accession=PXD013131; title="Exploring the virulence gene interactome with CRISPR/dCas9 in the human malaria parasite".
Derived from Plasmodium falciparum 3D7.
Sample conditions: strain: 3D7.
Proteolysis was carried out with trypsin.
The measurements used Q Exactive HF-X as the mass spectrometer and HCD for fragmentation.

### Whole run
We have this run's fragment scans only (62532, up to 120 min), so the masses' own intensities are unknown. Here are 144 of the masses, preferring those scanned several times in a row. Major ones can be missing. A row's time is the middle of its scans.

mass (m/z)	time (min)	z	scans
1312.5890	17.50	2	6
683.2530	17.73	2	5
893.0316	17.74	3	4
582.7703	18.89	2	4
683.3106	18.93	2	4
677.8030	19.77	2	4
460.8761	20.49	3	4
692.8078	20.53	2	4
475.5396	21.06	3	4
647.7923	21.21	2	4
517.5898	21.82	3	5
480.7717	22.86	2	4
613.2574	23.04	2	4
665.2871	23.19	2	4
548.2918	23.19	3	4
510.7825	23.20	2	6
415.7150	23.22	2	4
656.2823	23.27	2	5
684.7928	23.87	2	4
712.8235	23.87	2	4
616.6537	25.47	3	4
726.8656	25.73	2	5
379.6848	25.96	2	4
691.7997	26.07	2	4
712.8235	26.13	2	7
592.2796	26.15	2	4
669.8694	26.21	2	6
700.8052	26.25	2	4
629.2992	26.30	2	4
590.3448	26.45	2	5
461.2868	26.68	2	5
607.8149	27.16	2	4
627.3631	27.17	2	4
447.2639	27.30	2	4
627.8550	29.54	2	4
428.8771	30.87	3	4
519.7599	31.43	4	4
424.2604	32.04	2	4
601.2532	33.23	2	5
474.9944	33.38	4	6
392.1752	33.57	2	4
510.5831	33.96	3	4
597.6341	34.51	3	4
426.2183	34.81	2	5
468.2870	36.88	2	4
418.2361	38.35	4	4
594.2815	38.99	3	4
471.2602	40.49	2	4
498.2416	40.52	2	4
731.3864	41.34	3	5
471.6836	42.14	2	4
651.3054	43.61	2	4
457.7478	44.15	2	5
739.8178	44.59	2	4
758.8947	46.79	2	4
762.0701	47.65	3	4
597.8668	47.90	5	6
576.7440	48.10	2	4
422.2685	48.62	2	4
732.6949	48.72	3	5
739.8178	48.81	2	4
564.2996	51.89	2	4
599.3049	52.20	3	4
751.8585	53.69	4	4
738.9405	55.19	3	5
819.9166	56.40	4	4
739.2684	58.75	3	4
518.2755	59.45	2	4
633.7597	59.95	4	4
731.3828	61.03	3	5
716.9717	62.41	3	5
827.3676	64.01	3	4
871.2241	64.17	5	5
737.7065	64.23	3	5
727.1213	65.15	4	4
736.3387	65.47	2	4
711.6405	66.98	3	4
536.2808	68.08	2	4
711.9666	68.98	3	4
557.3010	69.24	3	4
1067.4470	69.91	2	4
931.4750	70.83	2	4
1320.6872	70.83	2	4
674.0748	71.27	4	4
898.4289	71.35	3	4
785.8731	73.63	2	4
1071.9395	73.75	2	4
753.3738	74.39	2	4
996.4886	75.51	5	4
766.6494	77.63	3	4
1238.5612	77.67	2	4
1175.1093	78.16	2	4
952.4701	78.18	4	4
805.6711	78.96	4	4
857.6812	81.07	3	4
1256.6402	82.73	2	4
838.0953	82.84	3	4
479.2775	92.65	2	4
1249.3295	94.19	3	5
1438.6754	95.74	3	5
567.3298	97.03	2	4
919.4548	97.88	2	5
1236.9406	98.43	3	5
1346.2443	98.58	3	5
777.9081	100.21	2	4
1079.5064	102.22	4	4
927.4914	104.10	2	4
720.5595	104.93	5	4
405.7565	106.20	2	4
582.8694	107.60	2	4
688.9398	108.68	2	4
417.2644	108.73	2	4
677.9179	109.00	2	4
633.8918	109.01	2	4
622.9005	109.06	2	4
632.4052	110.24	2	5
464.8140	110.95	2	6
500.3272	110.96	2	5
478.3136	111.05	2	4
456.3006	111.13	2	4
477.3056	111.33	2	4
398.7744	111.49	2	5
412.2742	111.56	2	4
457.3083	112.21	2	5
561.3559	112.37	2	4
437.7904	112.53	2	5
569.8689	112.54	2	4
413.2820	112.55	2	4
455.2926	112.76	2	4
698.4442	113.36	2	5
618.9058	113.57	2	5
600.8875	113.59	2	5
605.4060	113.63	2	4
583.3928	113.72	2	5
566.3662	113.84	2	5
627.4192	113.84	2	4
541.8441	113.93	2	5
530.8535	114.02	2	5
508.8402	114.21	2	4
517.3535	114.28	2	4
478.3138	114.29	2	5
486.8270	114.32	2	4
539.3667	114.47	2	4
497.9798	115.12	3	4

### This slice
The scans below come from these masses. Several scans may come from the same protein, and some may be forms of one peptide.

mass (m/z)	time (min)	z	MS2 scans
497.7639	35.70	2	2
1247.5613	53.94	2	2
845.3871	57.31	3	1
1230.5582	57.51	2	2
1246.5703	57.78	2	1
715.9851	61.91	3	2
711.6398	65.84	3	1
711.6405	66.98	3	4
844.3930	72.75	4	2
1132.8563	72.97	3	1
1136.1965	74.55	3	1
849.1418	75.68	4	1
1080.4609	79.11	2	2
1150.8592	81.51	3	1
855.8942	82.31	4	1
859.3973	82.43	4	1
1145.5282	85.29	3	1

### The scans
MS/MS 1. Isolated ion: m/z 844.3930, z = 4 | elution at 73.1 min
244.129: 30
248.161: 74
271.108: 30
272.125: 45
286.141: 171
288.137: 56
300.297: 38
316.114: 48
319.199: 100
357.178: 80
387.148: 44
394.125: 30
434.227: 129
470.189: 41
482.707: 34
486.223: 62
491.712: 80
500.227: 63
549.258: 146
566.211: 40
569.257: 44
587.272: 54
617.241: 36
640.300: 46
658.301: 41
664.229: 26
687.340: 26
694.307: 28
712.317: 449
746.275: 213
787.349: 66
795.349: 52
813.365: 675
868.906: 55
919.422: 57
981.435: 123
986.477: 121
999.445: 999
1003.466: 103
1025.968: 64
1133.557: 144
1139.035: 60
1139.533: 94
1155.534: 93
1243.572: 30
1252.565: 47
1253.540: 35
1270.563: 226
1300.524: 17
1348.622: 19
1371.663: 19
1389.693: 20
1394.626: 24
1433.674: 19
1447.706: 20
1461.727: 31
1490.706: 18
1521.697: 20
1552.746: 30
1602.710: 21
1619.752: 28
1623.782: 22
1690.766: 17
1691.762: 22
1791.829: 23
Annotated peaks:
mz,ion
248.161,y2+
272.125,GVD internal
286.141,b3+
288.137,WT internal
316.114,DAE internal
319.199,y3+
357.178,b4+
394.125,YDD internal
434.227,y4+
486.223,b5+
491.712,y8-NH3++
500.227,y8++
549.258,y5+
569.257,b6-H2O+
587.272,b6+
640.300,b7-H2O+
658.301,b7+
694.307,y6-H2O+
712.317,y6+
787.349,b8+
795.349,y7-H2O+
813.365,y7+
981.435,y8-H2O+
986.477,b10+
999.445,y8+
1003.466,b19++
1133.557,b11+
1139.035,b22++
1139.533,b22++ isotope
1155.534,y10+
1252.565,y11-H2O+
1253.540,y11-NH3+
1270.563,y11+
1389.693,b13+
1394.626,y25++
1552.746,b14+
1602.710,y29++
1623.782,b15+
Likeliest peptide: AVDAETAEKAFKQYAND[Dehydrated]NGVDGVWTYDDATK, probability 80%

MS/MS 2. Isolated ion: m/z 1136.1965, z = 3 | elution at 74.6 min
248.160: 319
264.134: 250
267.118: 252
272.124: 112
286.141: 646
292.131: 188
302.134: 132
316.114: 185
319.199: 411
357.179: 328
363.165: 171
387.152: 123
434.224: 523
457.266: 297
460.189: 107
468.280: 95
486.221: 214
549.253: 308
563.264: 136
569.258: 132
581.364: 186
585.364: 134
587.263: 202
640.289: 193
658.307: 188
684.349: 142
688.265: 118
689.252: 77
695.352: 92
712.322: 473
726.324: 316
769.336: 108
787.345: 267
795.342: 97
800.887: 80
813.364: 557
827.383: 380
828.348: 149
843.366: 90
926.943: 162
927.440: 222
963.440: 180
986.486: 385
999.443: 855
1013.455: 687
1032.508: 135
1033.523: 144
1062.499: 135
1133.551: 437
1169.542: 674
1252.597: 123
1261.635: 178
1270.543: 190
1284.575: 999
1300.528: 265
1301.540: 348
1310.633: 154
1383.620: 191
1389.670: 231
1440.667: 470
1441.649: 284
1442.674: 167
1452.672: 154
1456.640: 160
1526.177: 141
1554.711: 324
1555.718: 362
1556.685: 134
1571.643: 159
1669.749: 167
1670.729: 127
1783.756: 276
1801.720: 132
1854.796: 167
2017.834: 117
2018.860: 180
Annotated peaks: nothing assigned
Likeliest peptide: unknown

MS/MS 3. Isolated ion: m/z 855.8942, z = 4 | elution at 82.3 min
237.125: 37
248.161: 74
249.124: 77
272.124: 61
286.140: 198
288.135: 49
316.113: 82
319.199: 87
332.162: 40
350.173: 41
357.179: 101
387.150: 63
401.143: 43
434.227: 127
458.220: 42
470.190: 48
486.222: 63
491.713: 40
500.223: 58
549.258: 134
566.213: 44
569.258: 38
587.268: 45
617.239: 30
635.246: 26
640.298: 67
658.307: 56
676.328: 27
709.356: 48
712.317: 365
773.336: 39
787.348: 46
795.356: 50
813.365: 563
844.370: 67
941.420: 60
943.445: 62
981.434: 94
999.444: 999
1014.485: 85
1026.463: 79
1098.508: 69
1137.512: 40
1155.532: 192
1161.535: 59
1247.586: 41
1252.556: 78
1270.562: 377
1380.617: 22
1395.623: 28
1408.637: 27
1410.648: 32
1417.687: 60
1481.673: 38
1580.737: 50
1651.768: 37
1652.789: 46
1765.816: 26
Annotated peaks:
mz,ion
248.161,y2+
272.124,GVD internal
286.140,b3+
288.135,WT internal
316.113,DAE internal
319.199,y3+
357.179,b4+
401.143,NDNG internal
434.227,y4+
486.222,b5+
491.713,y8-NH3++
500.223,y8++
549.258,y5+
569.258,b6-H2O+
587.268,b6+
640.298,b7-H2O+
658.307,b7+
709.356,b13++
712.317,y6+
787.348,b8+
795.356,y7-H2O+
813.365,y7+
943.445,b9+
981.434,y8-H2O+
999.444,y8+
1014.485,b10+
1026.463,b19++
1098.508,y9+
1137.512,y10-H2O+
1155.532,y10+
1161.535,b11+
1252.556,y11-H2O+
1270.562,y11+
1408.637,y13-H2O+
1417.687,b13+
1580.737,b14+
1651.768,b15+
1765.816,b16+
Likeliest peptide: AVDAETAEK[Formyl]AFKQYANDNGVDGVWTYDDATK, probability 85%

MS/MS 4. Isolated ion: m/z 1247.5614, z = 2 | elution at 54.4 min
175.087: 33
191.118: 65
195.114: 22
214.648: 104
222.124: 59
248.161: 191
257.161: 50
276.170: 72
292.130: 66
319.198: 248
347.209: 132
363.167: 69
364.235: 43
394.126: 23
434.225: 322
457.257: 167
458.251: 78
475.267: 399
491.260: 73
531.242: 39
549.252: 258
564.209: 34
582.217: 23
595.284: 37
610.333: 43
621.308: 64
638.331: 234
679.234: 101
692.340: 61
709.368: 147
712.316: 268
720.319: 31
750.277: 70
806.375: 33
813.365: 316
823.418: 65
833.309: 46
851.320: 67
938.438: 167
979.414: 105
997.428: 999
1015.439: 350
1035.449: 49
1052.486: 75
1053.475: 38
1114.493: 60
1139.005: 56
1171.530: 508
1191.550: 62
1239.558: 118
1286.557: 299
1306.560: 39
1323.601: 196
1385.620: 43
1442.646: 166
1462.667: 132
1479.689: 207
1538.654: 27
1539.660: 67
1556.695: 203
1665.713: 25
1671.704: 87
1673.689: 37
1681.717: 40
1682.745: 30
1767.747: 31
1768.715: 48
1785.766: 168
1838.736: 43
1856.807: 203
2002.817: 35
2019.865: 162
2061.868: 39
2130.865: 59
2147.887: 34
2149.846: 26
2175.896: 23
Relative to scan 3, the neutral mass is about 926.44 Da lighter. Shared peaks include scan 3's y2+, y3+, y4+, y5+, y6+ and y7+.
Annotated peaks:
mz,ion
191.118,a2+
248.161,y2+
257.161,KQ internal
276.170,FK internal
292.130,QY internal
319.198,y3+
347.209,b3+
363.167,QYA internal
394.126,YDD internal
434.225,y4+
457.257,b4-H2O+
475.267,b4+
491.260,KQYA internal
531.242,y5-H2O+
549.252,y5+
582.217,W[Oxidation]TYD internal
610.333,a5+
621.308,b5-NH3+
638.331,b5+
692.340,b6-NH3+
709.368,b6+
712.316,y6+
813.365,y7+
823.418,b7+
938.438,b8+
997.428,y8-H2O+
1015.439,y8+
1035.449,b9-NH3+
1052.486,b9+
1171.530,y10+
1191.550,b11-NH3+
1286.557,y11+
1323.601,b12+
1385.620,y12+
1442.646,y13+
1462.667,b14-NH3+
1479.689,b14+
1539.660,y14-NH3+
1556.695,y14+
1671.704,y15+
1767.747,y16-H2O+
1785.766,y16+
1856.807,y17+
2019.865,y18+
Likeliest peptide: AFKQYANDNGVDGVW[Oxidation]TYDDATK, probability 90%

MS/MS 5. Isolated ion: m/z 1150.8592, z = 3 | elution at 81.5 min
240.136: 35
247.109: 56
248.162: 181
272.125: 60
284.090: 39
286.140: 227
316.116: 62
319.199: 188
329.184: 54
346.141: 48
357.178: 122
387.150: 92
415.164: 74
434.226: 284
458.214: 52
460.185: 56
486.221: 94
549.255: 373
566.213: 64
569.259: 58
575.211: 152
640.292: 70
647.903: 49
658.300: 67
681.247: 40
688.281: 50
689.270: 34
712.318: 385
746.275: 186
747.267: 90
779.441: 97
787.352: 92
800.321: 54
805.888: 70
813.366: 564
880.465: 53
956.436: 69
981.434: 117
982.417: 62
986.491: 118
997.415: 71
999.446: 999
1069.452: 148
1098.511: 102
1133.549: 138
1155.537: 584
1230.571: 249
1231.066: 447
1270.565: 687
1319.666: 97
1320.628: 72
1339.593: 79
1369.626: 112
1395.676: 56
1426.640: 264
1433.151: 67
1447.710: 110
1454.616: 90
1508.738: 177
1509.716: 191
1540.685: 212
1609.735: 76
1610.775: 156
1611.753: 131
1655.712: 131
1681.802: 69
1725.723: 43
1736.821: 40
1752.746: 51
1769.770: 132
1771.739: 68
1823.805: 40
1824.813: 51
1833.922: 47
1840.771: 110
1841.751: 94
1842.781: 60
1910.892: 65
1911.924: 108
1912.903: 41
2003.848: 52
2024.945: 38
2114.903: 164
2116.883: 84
Against scan 3, the neutral mass is about 30.01 Da heavier. The peaks in common include that scan's y4+, y5+, y6+, y7+, y8+, y9+, y10+ and y11+. Moved by the same mass: that scan's b13+ to 1447.710, b14+ to 1610.775, b15+ to 1681.802.
Annotated peaks:
mz,ion
248.162,y2+
272.125,GVD internal
286.140,b3+
316.116,DAE internal
319.199,y3+
329.184,a4+
357.178,b4+
434.226,y4+
486.221,b5+
549.255,y5+
569.259,b6-H2O+
640.292,b7-H2O+
658.300,b7+
712.318,y6+
787.352,b8+
805.888,b14++
813.366,y7+
981.434,y8-H2O+
982.417,y8-NH3+
986.491,b10+
999.446,y8+
1098.511,y9+
1133.549,b11+
1155.537,y10+
1270.565,y11+
1319.666,b12+
1369.626,y12+
1426.640,y13+
1447.710,b13+
1540.685,y14+
1610.775,b14+
1655.712,y15+
1681.802,b15+
1752.746,y16-NH3+
1769.770,y16+
1823.805,y17-NH3+
1824.813,y17-NH3+ isotope
1910.892,b17+
2003.848,y18+
2024.945,b18+
2114.903,y19-NH3+
Likeliest peptide: AVDAETAEKAFK[Carboxymethyl]QYANDNGVDGVWTYDDATK, probability 75%

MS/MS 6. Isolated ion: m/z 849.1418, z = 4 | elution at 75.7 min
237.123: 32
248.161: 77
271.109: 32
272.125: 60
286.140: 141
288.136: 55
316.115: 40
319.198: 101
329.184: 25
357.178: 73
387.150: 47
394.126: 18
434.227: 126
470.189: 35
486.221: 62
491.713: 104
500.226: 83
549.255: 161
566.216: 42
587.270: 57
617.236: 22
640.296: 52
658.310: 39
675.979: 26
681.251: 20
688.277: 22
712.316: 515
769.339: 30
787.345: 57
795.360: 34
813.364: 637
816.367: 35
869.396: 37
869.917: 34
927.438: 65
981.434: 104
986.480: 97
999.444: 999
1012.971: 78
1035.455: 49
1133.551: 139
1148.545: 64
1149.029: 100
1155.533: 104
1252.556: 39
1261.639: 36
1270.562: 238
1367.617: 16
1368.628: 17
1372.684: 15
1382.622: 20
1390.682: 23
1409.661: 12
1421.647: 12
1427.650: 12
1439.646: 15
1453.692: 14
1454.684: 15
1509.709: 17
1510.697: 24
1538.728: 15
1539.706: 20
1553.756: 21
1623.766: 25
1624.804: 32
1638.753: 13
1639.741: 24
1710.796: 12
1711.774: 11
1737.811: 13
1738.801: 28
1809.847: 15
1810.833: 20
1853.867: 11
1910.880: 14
Compared with scan 3, this peptide measures about 27.01 Da lighter. The peaks in common include scan 3's y4+, y5+, y6+, y7+, y8+, y8++, y10+ and y11+. Shifted by that mass, divided by the ion's charge: that scan's b13+ to 1390.682, b14+ to 1553.756, b19++ to 1012.971.
Annotated peaks:
mz,ion
248.161,y2+
272.125,GVD internal
286.140,b3+
288.136,WT internal
316.115,DAE internal
319.198,y3+
329.184,a4+
357.178,b4+
394.126,YDD internal
434.227,y4+
486.221,b5+
491.713,y8-NH3++
500.226,y8++
549.255,y5+
587.270,b6+
640.296,b7-H2O+
658.310,b7+
712.316,y6+
769.339,b8-H2O+
787.345,b8+
795.360,y7-H2O+
813.364,y7+
869.917,b16++
927.438,b17++
981.434,y8-H2O+
986.480,b10+
999.444,y8+
1012.971,b19++
1133.551,b11+
1155.533,y10+
1252.556,y11-H2O+
1261.639,b12+
1270.562,y11+
1368.628,y24++
1372.684,b13-H2O+
1390.682,b13+
1454.684,y26++
1510.697,y27-NH3++
1553.756,b14+
1624.804,b15+
1853.867,b17+
Likeliest peptide: AVDAETAEKAFKQ[Deamidated]YANDNGVDGVWTYDDATK, probability 95%

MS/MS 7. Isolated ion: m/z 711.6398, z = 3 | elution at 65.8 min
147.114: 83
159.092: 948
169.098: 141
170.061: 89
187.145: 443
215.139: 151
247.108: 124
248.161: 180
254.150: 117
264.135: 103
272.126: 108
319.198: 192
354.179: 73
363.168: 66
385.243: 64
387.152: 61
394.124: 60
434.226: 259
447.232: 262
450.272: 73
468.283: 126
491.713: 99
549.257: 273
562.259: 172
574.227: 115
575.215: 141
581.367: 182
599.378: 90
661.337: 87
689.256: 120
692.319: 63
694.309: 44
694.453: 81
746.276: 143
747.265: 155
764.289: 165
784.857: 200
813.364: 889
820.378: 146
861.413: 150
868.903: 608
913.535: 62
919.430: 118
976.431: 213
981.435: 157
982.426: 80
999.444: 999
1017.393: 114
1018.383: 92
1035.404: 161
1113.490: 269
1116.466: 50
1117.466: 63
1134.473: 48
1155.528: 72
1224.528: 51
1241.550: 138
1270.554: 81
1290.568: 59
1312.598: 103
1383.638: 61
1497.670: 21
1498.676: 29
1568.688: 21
Against scan 6, this peptide measures about 1260.64 Da lighter. Recurring here: scan 6's y2+, y3+, y4+, y5+, y7+, y8+, y10+ and y11+.
Annotated peaks:
mz,ion
147.114,y1+
159.092,immonium W
248.161,y2+
264.135,a2+
272.126,N[Deamidated]GV internal
319.198,y3+
363.168,b3+
387.152,DN[Deamidated]GV internal
394.124,YDD internal
434.226,y4+
491.713,y8-NH3++
549.257,y5+
574.227,b5-H2O+
575.215,b5-NH3+
689.256,b6-H2O+
694.309,y6-H2O+
746.276,b7-H2O+
747.265,b7-NH3+
764.289,b7+
813.364,y7+
981.435,y8-H2O+
982.426,y8-NH3+
999.444,y8+
1017.393,b10-H2O+
1018.383,b10-NH3+
1035.404,b10+
1116.466,b11-H2O+
1117.466,b11-H2O+ isotope
1134.473,b11+
1155.528,y10+
1270.554,y11+
Likeliest peptide: QYANDN[Deamidated]GVDGVWTYDDATK, probability 95%

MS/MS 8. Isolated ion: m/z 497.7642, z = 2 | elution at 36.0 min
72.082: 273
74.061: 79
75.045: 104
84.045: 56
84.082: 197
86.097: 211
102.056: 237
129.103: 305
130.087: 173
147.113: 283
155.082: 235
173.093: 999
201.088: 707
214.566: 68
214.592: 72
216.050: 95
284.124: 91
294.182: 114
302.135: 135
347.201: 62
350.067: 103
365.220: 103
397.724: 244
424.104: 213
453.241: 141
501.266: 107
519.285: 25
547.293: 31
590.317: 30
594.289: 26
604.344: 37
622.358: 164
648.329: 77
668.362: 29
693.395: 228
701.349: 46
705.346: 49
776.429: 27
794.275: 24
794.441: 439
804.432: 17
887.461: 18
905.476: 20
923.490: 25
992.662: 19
Annotated peaks:
mz,ion
74.061,immonium T
84.045,immonium E-H2O
84.082,immonium K-NH3
102.056,immonium E
129.103,y1-H2O+
130.087,y1-NH3+
147.113,y1+
173.093,a2+
201.088,b2+
284.124,b3-H2O+
294.182,y2+
302.135,b3+
347.201,y6++
365.220,y3+
397.724,y7++
453.241,y8-H2O++
604.344,y5-H2O+
622.358,y5+
693.395,y6+
701.349,b7+
776.429,y7-H2O+
794.441,y7+
905.476,y8-H2O+
923.490,y8+
Likeliest peptide: AETAEKAFK, probability 99%

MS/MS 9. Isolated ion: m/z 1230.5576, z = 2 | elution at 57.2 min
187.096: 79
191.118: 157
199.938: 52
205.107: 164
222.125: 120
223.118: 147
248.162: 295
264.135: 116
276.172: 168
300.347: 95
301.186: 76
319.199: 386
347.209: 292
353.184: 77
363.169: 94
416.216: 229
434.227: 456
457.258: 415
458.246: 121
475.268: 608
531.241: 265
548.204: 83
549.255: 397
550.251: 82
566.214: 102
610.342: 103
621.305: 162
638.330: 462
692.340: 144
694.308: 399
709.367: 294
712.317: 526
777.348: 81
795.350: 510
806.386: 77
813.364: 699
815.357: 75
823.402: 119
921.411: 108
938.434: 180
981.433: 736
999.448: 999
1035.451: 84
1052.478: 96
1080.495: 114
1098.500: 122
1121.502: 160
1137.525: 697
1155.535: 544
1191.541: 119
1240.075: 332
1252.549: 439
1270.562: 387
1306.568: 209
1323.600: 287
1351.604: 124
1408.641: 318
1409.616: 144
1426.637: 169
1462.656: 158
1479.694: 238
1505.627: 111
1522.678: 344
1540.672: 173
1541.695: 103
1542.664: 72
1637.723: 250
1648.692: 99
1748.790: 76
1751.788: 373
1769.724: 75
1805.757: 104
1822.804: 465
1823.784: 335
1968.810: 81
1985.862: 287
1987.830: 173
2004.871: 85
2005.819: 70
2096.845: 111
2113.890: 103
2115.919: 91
Annotated peaks: nothing assigned
Likeliest peptide: none found

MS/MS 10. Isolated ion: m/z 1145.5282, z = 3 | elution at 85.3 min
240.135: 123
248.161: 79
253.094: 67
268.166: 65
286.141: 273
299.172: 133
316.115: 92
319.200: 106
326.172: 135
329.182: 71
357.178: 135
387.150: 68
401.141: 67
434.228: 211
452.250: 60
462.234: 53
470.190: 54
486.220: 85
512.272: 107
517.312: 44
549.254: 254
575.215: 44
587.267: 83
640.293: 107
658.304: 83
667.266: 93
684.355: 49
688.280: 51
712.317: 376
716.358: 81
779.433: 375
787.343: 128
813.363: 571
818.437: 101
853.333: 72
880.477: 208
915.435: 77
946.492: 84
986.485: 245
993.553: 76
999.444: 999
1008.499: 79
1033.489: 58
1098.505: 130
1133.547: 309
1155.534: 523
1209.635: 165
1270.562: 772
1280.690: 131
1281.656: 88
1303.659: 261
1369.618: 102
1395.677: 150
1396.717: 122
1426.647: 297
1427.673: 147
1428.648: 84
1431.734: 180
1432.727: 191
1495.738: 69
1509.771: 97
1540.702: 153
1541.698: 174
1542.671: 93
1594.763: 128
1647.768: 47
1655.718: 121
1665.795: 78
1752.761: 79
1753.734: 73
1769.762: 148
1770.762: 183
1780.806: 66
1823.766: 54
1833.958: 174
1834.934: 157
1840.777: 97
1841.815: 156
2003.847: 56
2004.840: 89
Compared with scan 3, the neutral mass is about 14.02 Da heavier. Shared peaks include scan 3's y4+, y5+, y6+, y7+, y8+, y9+, y10+ and y11+. Shifted by that mass, divided by the ion's charge: scan 3's b13++ to 716.358, b14+ to 1594.763, b15+ to 1665.795, b19++ to 1033.489.
Annotated peaks:
mz,ion
248.161,y2+
286.141,b3+
299.172,K[Acetyl]Q internal
316.115,DAE internal
319.200,y3+
329.182,a4+
357.178,b4+
401.141,NDNG internal
434.228,y4+
462.234,K[Acetyl]QY internal
486.220,b5+
517.312,KAFK[Acetyl] internal
549.254,y5+
587.267,b6+
640.293,b7-H2O+
658.304,b7+
712.317,y6+
716.358,b13++
787.343,b8+
813.363,y7+
915.435,b9+
986.485,b10+
999.444,y8+
1033.489,b19++
1098.505,y9+
1133.547,b11+
1155.534,y10+
1270.562,y11+
1303.659,b12+
1369.618,y12+
1426.647,y13+
1431.734,b13+
1432.727,b13+ isotope
1540.702,y14+
1541.698,y14+ isotope
1594.763,b14+
1655.718,y15+
1665.795,b15+
1752.761,y16-NH3+
1769.762,y16+
1770.762,y16+ isotope
1823.766,y17-NH3+
1840.777,y17+
2003.847,y18+
2004.840,y18+ isotope
Likeliest peptide: AVDAETAEKAFK[Acetyl]QYANDNGVDGVWTYDDATK, probability 90%

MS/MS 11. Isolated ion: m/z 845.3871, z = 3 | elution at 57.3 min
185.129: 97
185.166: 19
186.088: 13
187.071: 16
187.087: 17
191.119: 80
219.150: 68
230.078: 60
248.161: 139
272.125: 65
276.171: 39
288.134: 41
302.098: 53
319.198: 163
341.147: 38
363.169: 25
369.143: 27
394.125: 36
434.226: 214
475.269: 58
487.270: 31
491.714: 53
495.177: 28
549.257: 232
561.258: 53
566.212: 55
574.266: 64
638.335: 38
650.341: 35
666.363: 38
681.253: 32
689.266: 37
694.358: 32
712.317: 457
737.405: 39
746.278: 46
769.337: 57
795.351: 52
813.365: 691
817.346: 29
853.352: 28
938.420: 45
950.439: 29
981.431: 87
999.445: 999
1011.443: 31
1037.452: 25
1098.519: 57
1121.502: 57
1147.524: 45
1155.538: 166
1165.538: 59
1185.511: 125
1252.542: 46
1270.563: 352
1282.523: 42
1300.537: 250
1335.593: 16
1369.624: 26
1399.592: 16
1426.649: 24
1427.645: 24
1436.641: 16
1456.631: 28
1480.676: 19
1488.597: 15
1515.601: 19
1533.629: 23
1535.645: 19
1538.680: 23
Annotated peaks: nothing assigned
Likeliest peptide: none found

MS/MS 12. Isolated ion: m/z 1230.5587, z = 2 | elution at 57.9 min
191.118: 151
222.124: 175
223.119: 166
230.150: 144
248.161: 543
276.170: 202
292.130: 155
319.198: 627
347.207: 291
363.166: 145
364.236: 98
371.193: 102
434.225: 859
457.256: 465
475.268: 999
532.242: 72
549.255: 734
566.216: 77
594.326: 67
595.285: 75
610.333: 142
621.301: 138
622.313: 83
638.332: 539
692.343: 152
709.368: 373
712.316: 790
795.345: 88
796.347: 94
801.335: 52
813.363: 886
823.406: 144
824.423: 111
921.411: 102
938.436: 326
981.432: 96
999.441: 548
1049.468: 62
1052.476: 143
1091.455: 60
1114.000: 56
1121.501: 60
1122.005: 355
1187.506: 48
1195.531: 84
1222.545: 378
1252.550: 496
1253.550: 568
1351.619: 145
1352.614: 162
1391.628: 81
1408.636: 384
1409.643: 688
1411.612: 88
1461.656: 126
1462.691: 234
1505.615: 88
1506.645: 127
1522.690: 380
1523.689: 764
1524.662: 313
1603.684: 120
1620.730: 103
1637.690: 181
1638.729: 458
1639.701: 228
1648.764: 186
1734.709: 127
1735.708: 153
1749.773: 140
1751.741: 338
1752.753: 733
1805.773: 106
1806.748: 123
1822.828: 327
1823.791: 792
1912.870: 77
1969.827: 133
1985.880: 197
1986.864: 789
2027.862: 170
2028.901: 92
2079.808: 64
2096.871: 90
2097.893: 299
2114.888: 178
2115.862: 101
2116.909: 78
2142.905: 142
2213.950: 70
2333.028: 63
Relative to scan 4, the neutral mass is about 34.01 Da lighter. Shared peaks include that scan's b8+, b9+, y2+, y3+, y4+, y5+, y6+ and y7+. Shifted by that mass: scan 4's y11+ to 1252.550, y12+ to 1351.619, y13+ to 1408.636, y14+ to 1522.690, y15+ to 1637.690.
Annotated peaks:
mz,ion
191.118,a2+
230.150,y2-H2O+
248.161,y2+
276.170,FK internal
292.130,QY internal
319.198,y3+
347.207,b3+
363.166,QYA internal
434.225,y4+
457.256,b4-H2O+
475.268,b4+
549.255,y5+
610.333,a5+
621.301,b5-NH3+
638.332,b5+
692.343,b6-NH3+
709.368,b6+
712.316,y6+
795.345,y7-H2O+
796.347,y7-NH3+
813.363,y7+
823.406,b7+
921.411,b8-NH3+
938.436,b8+
981.432,y8-H2O+
999.441,y8+
1052.476,b9+
1121.501,y20++
1252.550,y11+
1253.550,y11+ isotope
1351.619,y12+
1352.614,y12+ isotope
1391.628,y13-NH3+
1408.636,y13+
1461.656,b14+
1522.690,y14+
1637.690,y15+
1734.709,y16-NH3+
1735.708,y16-NH3+ isotope
1751.741,y16+
1805.773,y17-NH3+
1985.880,y18+
2096.871,y19-NH3+
Likeliest peptide: AFKQYANDNGVD[Dehydrated]GVWTYDDATK, probability 85%

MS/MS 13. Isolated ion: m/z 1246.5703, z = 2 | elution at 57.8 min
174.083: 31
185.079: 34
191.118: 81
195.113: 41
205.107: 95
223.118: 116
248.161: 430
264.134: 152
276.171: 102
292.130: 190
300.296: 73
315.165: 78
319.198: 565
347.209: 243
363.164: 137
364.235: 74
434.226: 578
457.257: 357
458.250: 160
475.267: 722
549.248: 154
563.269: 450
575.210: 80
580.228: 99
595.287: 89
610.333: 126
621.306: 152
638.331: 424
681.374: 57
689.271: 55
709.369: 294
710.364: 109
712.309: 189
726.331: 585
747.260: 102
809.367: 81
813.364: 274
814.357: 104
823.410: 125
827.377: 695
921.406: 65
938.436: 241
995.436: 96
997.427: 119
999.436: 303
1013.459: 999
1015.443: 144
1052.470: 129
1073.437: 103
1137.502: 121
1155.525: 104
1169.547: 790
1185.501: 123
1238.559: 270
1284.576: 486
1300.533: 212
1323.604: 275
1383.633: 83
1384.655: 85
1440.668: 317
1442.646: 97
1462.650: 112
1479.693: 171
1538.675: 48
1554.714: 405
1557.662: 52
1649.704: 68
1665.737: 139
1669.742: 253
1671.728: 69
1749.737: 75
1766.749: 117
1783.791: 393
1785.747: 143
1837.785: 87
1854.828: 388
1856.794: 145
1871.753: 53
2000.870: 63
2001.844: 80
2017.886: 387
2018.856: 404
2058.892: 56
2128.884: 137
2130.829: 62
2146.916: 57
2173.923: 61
Annotated peaks: nothing assigned
Likeliest peptide: none found

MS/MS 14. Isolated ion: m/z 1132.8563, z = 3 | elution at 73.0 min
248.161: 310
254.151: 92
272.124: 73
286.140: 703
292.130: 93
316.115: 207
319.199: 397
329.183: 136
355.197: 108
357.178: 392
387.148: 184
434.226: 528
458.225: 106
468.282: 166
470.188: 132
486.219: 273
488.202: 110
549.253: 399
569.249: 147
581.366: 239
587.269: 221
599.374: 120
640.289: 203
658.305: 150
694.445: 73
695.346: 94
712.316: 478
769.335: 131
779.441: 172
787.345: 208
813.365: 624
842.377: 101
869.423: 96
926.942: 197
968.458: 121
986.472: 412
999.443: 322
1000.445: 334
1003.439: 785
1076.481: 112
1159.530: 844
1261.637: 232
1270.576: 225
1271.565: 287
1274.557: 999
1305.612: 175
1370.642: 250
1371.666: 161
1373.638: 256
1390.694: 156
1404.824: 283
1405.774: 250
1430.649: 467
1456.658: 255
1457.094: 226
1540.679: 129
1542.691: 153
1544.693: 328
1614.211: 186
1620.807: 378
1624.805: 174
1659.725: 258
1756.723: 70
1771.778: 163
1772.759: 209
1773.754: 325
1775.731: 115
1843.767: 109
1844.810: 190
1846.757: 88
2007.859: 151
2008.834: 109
Relative to scan 6, this peptide measures about 3.01 Da heavier. The peaks in common include that scan's b10+, b12+, y2+, y3+, y4+, y5+, y6+ and y7+.
Annotated peaks:
mz,ion
248.161,y2+
272.124,GVD internal
286.140,b3+
292.130,QY internal
316.115,DAE internal
319.199,y3+
329.183,a4+
357.178,b4+
434.226,y4+
458.225,b9++
486.219,b5+
549.253,y5+
587.269,b6+
640.289,b7-H2O+
658.305,b7+
712.316,y6+
769.335,b8-H2O+
787.345,b8+
813.365,y7+
869.423,b16++
926.942,b17++
986.472,b10+
1003.439,y8+
1159.530,y10+
1261.637,b12+
1274.557,y11+
1305.612,y23++
1373.638,y12+
1430.649,y13+
1544.693,y14+
1659.725,y15+
1756.723,y16-NH3+
1773.754,y16+
1844.810,y17+
2007.859,y18+
Likeliest peptide: AVDAETAEKAFKQYANDNGVDGVW[Trp->Kynurenin]TYDDATK, probability 90%

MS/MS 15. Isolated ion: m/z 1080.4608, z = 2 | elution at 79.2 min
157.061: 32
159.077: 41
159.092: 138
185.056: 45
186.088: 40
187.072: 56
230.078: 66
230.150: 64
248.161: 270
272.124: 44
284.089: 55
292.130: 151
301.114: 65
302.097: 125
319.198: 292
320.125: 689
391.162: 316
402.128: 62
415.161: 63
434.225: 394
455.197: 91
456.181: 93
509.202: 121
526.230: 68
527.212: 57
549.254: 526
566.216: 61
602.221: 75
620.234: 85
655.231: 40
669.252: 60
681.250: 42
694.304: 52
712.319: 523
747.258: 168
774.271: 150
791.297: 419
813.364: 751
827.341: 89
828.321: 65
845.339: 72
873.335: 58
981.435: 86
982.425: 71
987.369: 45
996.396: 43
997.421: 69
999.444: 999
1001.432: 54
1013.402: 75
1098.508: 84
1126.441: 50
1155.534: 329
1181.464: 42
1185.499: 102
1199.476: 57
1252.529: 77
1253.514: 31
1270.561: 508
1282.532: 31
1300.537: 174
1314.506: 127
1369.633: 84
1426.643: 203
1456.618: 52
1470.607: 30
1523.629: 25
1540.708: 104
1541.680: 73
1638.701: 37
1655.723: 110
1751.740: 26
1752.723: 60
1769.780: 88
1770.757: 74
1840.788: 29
Compared with scan 3, this peptide measures about 1260.64 Da lighter. Shared peaks include that scan's y4+, y5+, y6+, y7+, y8+, y9+, y10+ and y11+.
Annotated peaks:
mz,ion
157.061,b1+
159.077,DA-CO internal
159.092,immonium W
186.088,AN internal
187.072,DA internal
230.078,ND internal
230.150,y2-H2O+
248.161,y2+
272.124,GVD internal
292.130,a2+
301.114,AND internal
302.097,DDA internal
319.198,y3+
320.125,b2+
391.162,b3+
415.161,ANDN internal
434.225,y4+
549.254,y5+
602.221,b5-H2O+
620.234,b5+
694.304,y6-H2O+
712.319,y6+
774.271,b7-NH3+
791.297,b7+
813.364,y7+
873.335,b8-NH3+
981.435,y8-H2O+
982.425,y8-NH3+
999.444,y8+
1098.508,y9+
1155.534,y10+
1270.561,y11+
1369.633,y12+
1426.643,y13+
1540.708,y14+
1638.701,y15-NH3+
1655.723,y15+
1751.740,y16-H2O+
1752.723,y16-NH3+
1769.780,y16+
1840.788,y17+
Likeliest peptide: [Formyl]-QYANDNGVDGVWTYDDATK, probability 90%

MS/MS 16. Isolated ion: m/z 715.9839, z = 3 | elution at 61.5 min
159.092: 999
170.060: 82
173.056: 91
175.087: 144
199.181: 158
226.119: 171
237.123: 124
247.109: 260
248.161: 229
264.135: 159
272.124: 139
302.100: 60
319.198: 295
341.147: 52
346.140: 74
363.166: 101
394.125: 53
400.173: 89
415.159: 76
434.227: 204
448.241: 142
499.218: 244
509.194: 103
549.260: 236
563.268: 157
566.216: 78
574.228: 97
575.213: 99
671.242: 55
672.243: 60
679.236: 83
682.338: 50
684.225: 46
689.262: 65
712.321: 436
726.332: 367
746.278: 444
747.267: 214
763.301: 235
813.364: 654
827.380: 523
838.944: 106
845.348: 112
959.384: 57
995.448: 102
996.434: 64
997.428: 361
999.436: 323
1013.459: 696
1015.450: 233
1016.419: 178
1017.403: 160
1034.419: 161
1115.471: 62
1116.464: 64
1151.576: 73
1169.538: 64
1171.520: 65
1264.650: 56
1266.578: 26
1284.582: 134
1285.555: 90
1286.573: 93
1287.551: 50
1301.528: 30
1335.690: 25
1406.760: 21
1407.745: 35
Annotated peaks: nothing assigned
Likeliest peptide: no reliable match

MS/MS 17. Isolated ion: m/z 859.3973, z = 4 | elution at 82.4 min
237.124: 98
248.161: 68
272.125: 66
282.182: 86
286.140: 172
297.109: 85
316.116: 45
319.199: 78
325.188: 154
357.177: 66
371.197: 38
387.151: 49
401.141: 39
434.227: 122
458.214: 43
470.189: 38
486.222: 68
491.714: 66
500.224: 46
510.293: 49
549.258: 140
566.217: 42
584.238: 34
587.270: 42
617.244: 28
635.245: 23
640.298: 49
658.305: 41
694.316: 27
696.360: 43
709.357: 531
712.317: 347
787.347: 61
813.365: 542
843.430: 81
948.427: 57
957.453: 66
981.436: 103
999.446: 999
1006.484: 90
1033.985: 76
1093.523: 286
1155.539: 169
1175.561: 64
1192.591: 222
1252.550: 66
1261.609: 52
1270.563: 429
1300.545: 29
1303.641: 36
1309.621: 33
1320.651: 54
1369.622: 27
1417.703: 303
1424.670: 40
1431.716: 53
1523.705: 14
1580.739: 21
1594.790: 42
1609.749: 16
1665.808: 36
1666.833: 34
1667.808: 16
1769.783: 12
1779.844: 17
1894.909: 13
The same neutral mass as scan 10, at another charge, but 3 min earlier. A modification may sit on another residue here, which would move the fragments between the two sites. Shared peaks include scan 10's y5+, y6+, y7+, y8+, y10+, y11+, y12+ and y16+.
Annotated peaks:
mz,ion
248.161,y2+
272.125,GVD internal
286.140,b3+
316.116,DAE internal
319.199,y3+
357.177,b4+
401.141,NDNG internal
434.227,y4+
486.222,b5+
491.714,y8-NH3++
500.224,y8++
549.258,y5+
587.270,b6+
640.298,b7-H2O+
658.305,b7+
694.316,y6-H2O+
712.317,y6+
787.347,b8+
813.365,y7+
957.453,b9+
981.436,y8-H2O+
999.446,y8+
1155.539,y10+
1175.561,b11+
1252.550,y11-H2O+
1270.563,y11+
1303.641,b12+
1369.622,y12+
1424.670,y25++
1431.716,b13+
1594.790,b14+
1665.808,b15+
1769.783,y16+
1779.844,b16+
1894.909,b17+
Likeliest peptide: AVDAETAEK[Acetyl]AFKQYANDNGVDGVWTYDDATK, probability 90%

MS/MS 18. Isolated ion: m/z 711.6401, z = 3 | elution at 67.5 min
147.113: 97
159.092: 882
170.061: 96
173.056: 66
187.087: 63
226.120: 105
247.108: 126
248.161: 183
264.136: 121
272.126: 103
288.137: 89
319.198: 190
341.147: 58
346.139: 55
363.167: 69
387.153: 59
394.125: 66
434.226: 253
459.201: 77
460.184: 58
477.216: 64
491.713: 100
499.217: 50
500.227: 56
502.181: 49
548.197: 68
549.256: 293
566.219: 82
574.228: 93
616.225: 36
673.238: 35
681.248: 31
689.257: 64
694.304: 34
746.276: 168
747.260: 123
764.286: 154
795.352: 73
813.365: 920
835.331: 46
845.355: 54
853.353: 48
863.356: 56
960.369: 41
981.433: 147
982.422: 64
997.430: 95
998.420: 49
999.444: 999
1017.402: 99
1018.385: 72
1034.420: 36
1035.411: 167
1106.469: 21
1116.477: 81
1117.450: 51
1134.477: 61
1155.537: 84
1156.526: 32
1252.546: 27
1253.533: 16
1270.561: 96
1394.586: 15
Same precursor as scan 7, but 2 min later. Recurring here: scan 7's y2+, y3+, y4+, y5+, y7+, y8+, y10+ and y11+.
Annotated peaks:
mz,ion
147.113,y1+
159.092,immonium W
173.056,N[Deamidated]G internal
248.161,y2+
264.136,a2+
272.126,N[Deamidated]GV internal
288.137,WT internal
319.198,y3+
346.139,b3-NH3+
363.167,b3+
387.153,DN[Deamidated]GV internal
394.125,YDD internal
434.226,y4+
459.201,b4-H2O+
460.184,b4-NH3+
477.216,b4+
491.713,y8-NH3++
500.227,y8++
549.256,y5+
574.228,b5-H2O+
689.257,b6-H2O+
694.304,y6-H2O+
746.276,b7-H2O+
747.260,b7-NH3+
764.286,b7+
795.352,y7-H2O+
813.365,y7+
863.356,b8+
960.369,b9-H2O+
981.433,y8-H2O+
982.422,y8-NH3+
999.444,y8+
1017.402,b10-H2O+
1018.385,b10-NH3+
1035.411,b10+
1117.450,b11-NH3+
1134.477,b11+
1155.537,y10+
1252.546,y11-H2O+
1253.533,y11-NH3+
1270.561,y11+
Likeliest peptide: QYANDN[Deamidated]GVDGVWTYDDATK, probability 95%

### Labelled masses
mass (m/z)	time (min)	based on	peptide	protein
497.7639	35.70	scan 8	AETAEKAFK	spg of Streptococcus sp., a contaminant
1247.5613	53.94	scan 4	AFKQYANDNGVDGVW[Oxidation]TYDDATK	spg of Streptococcus sp., a contaminant
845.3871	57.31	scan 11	not assigned	-
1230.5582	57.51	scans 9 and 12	AFKQYANDNGVD[Dehydrated]GVWTYDDATK	spg of Streptococcus sp., a contaminant
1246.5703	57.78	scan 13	not assigned	-
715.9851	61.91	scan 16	not assigned	-
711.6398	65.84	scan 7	QYANDN[Deamidated]GVDGVWTYDDATK	spg of Streptococcus sp., a contaminant
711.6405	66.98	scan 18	QYANDN[Deamidated]GVDGVWTYDDATK	spg of Streptococcus sp., a contaminant
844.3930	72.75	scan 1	AVDAETAEKAFKQYAND[Dehydrated]NGVDGVWTYDDATK (uncertain)	spg of Streptococcus sp., a contaminant, if the peptide is right
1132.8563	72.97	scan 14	AVDAETAEKAFKQYANDNGVDGVW[Trp->Kynurenin]TYDDATK	spg of Streptococcus sp., a contaminant
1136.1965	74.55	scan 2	not assigned	-
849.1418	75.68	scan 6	AVDAETAEKAFKQ[Deamidated]YANDNGVDGVWTYDDATK	spg of Streptococcus sp., a contaminant
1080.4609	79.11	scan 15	[Formyl]-QYANDNGVDGVWTYDDATK	spg of Streptococcus sp., a contaminant
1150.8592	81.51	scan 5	AVDAETAEKAFK[Carboxymethyl]QYANDNGVDGVWTYDDATK (uncertain)	spg of Streptococcus sp., a contaminant, if the peptide is right
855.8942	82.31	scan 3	AVDAETAEK[Formyl]AFKQYANDNGVDGVWTYDDATK	spg of Streptococcus sp., a contaminant
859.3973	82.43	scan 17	AVDAETAEK[Acetyl]AFKQYANDNGVDGVWTYDDATK	spg of Streptococcus sp., a contaminant
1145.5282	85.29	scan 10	AVDAETAEKAFK[Acetyl]QYANDNGVDGVWTYDDATK	spg of Streptococcus sp., a contaminant

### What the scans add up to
- Scans 3, 4, 6, 7, 8, 10, 12, 14, 15, 17 and 18: 4 peptides of Immunoglobulin G-binding protein G (spg, P06654, Streptococcus sp.), a common contaminant. These scans cover residues 316-346 of its 448 residues. Scans 1 and 5 may belong here too.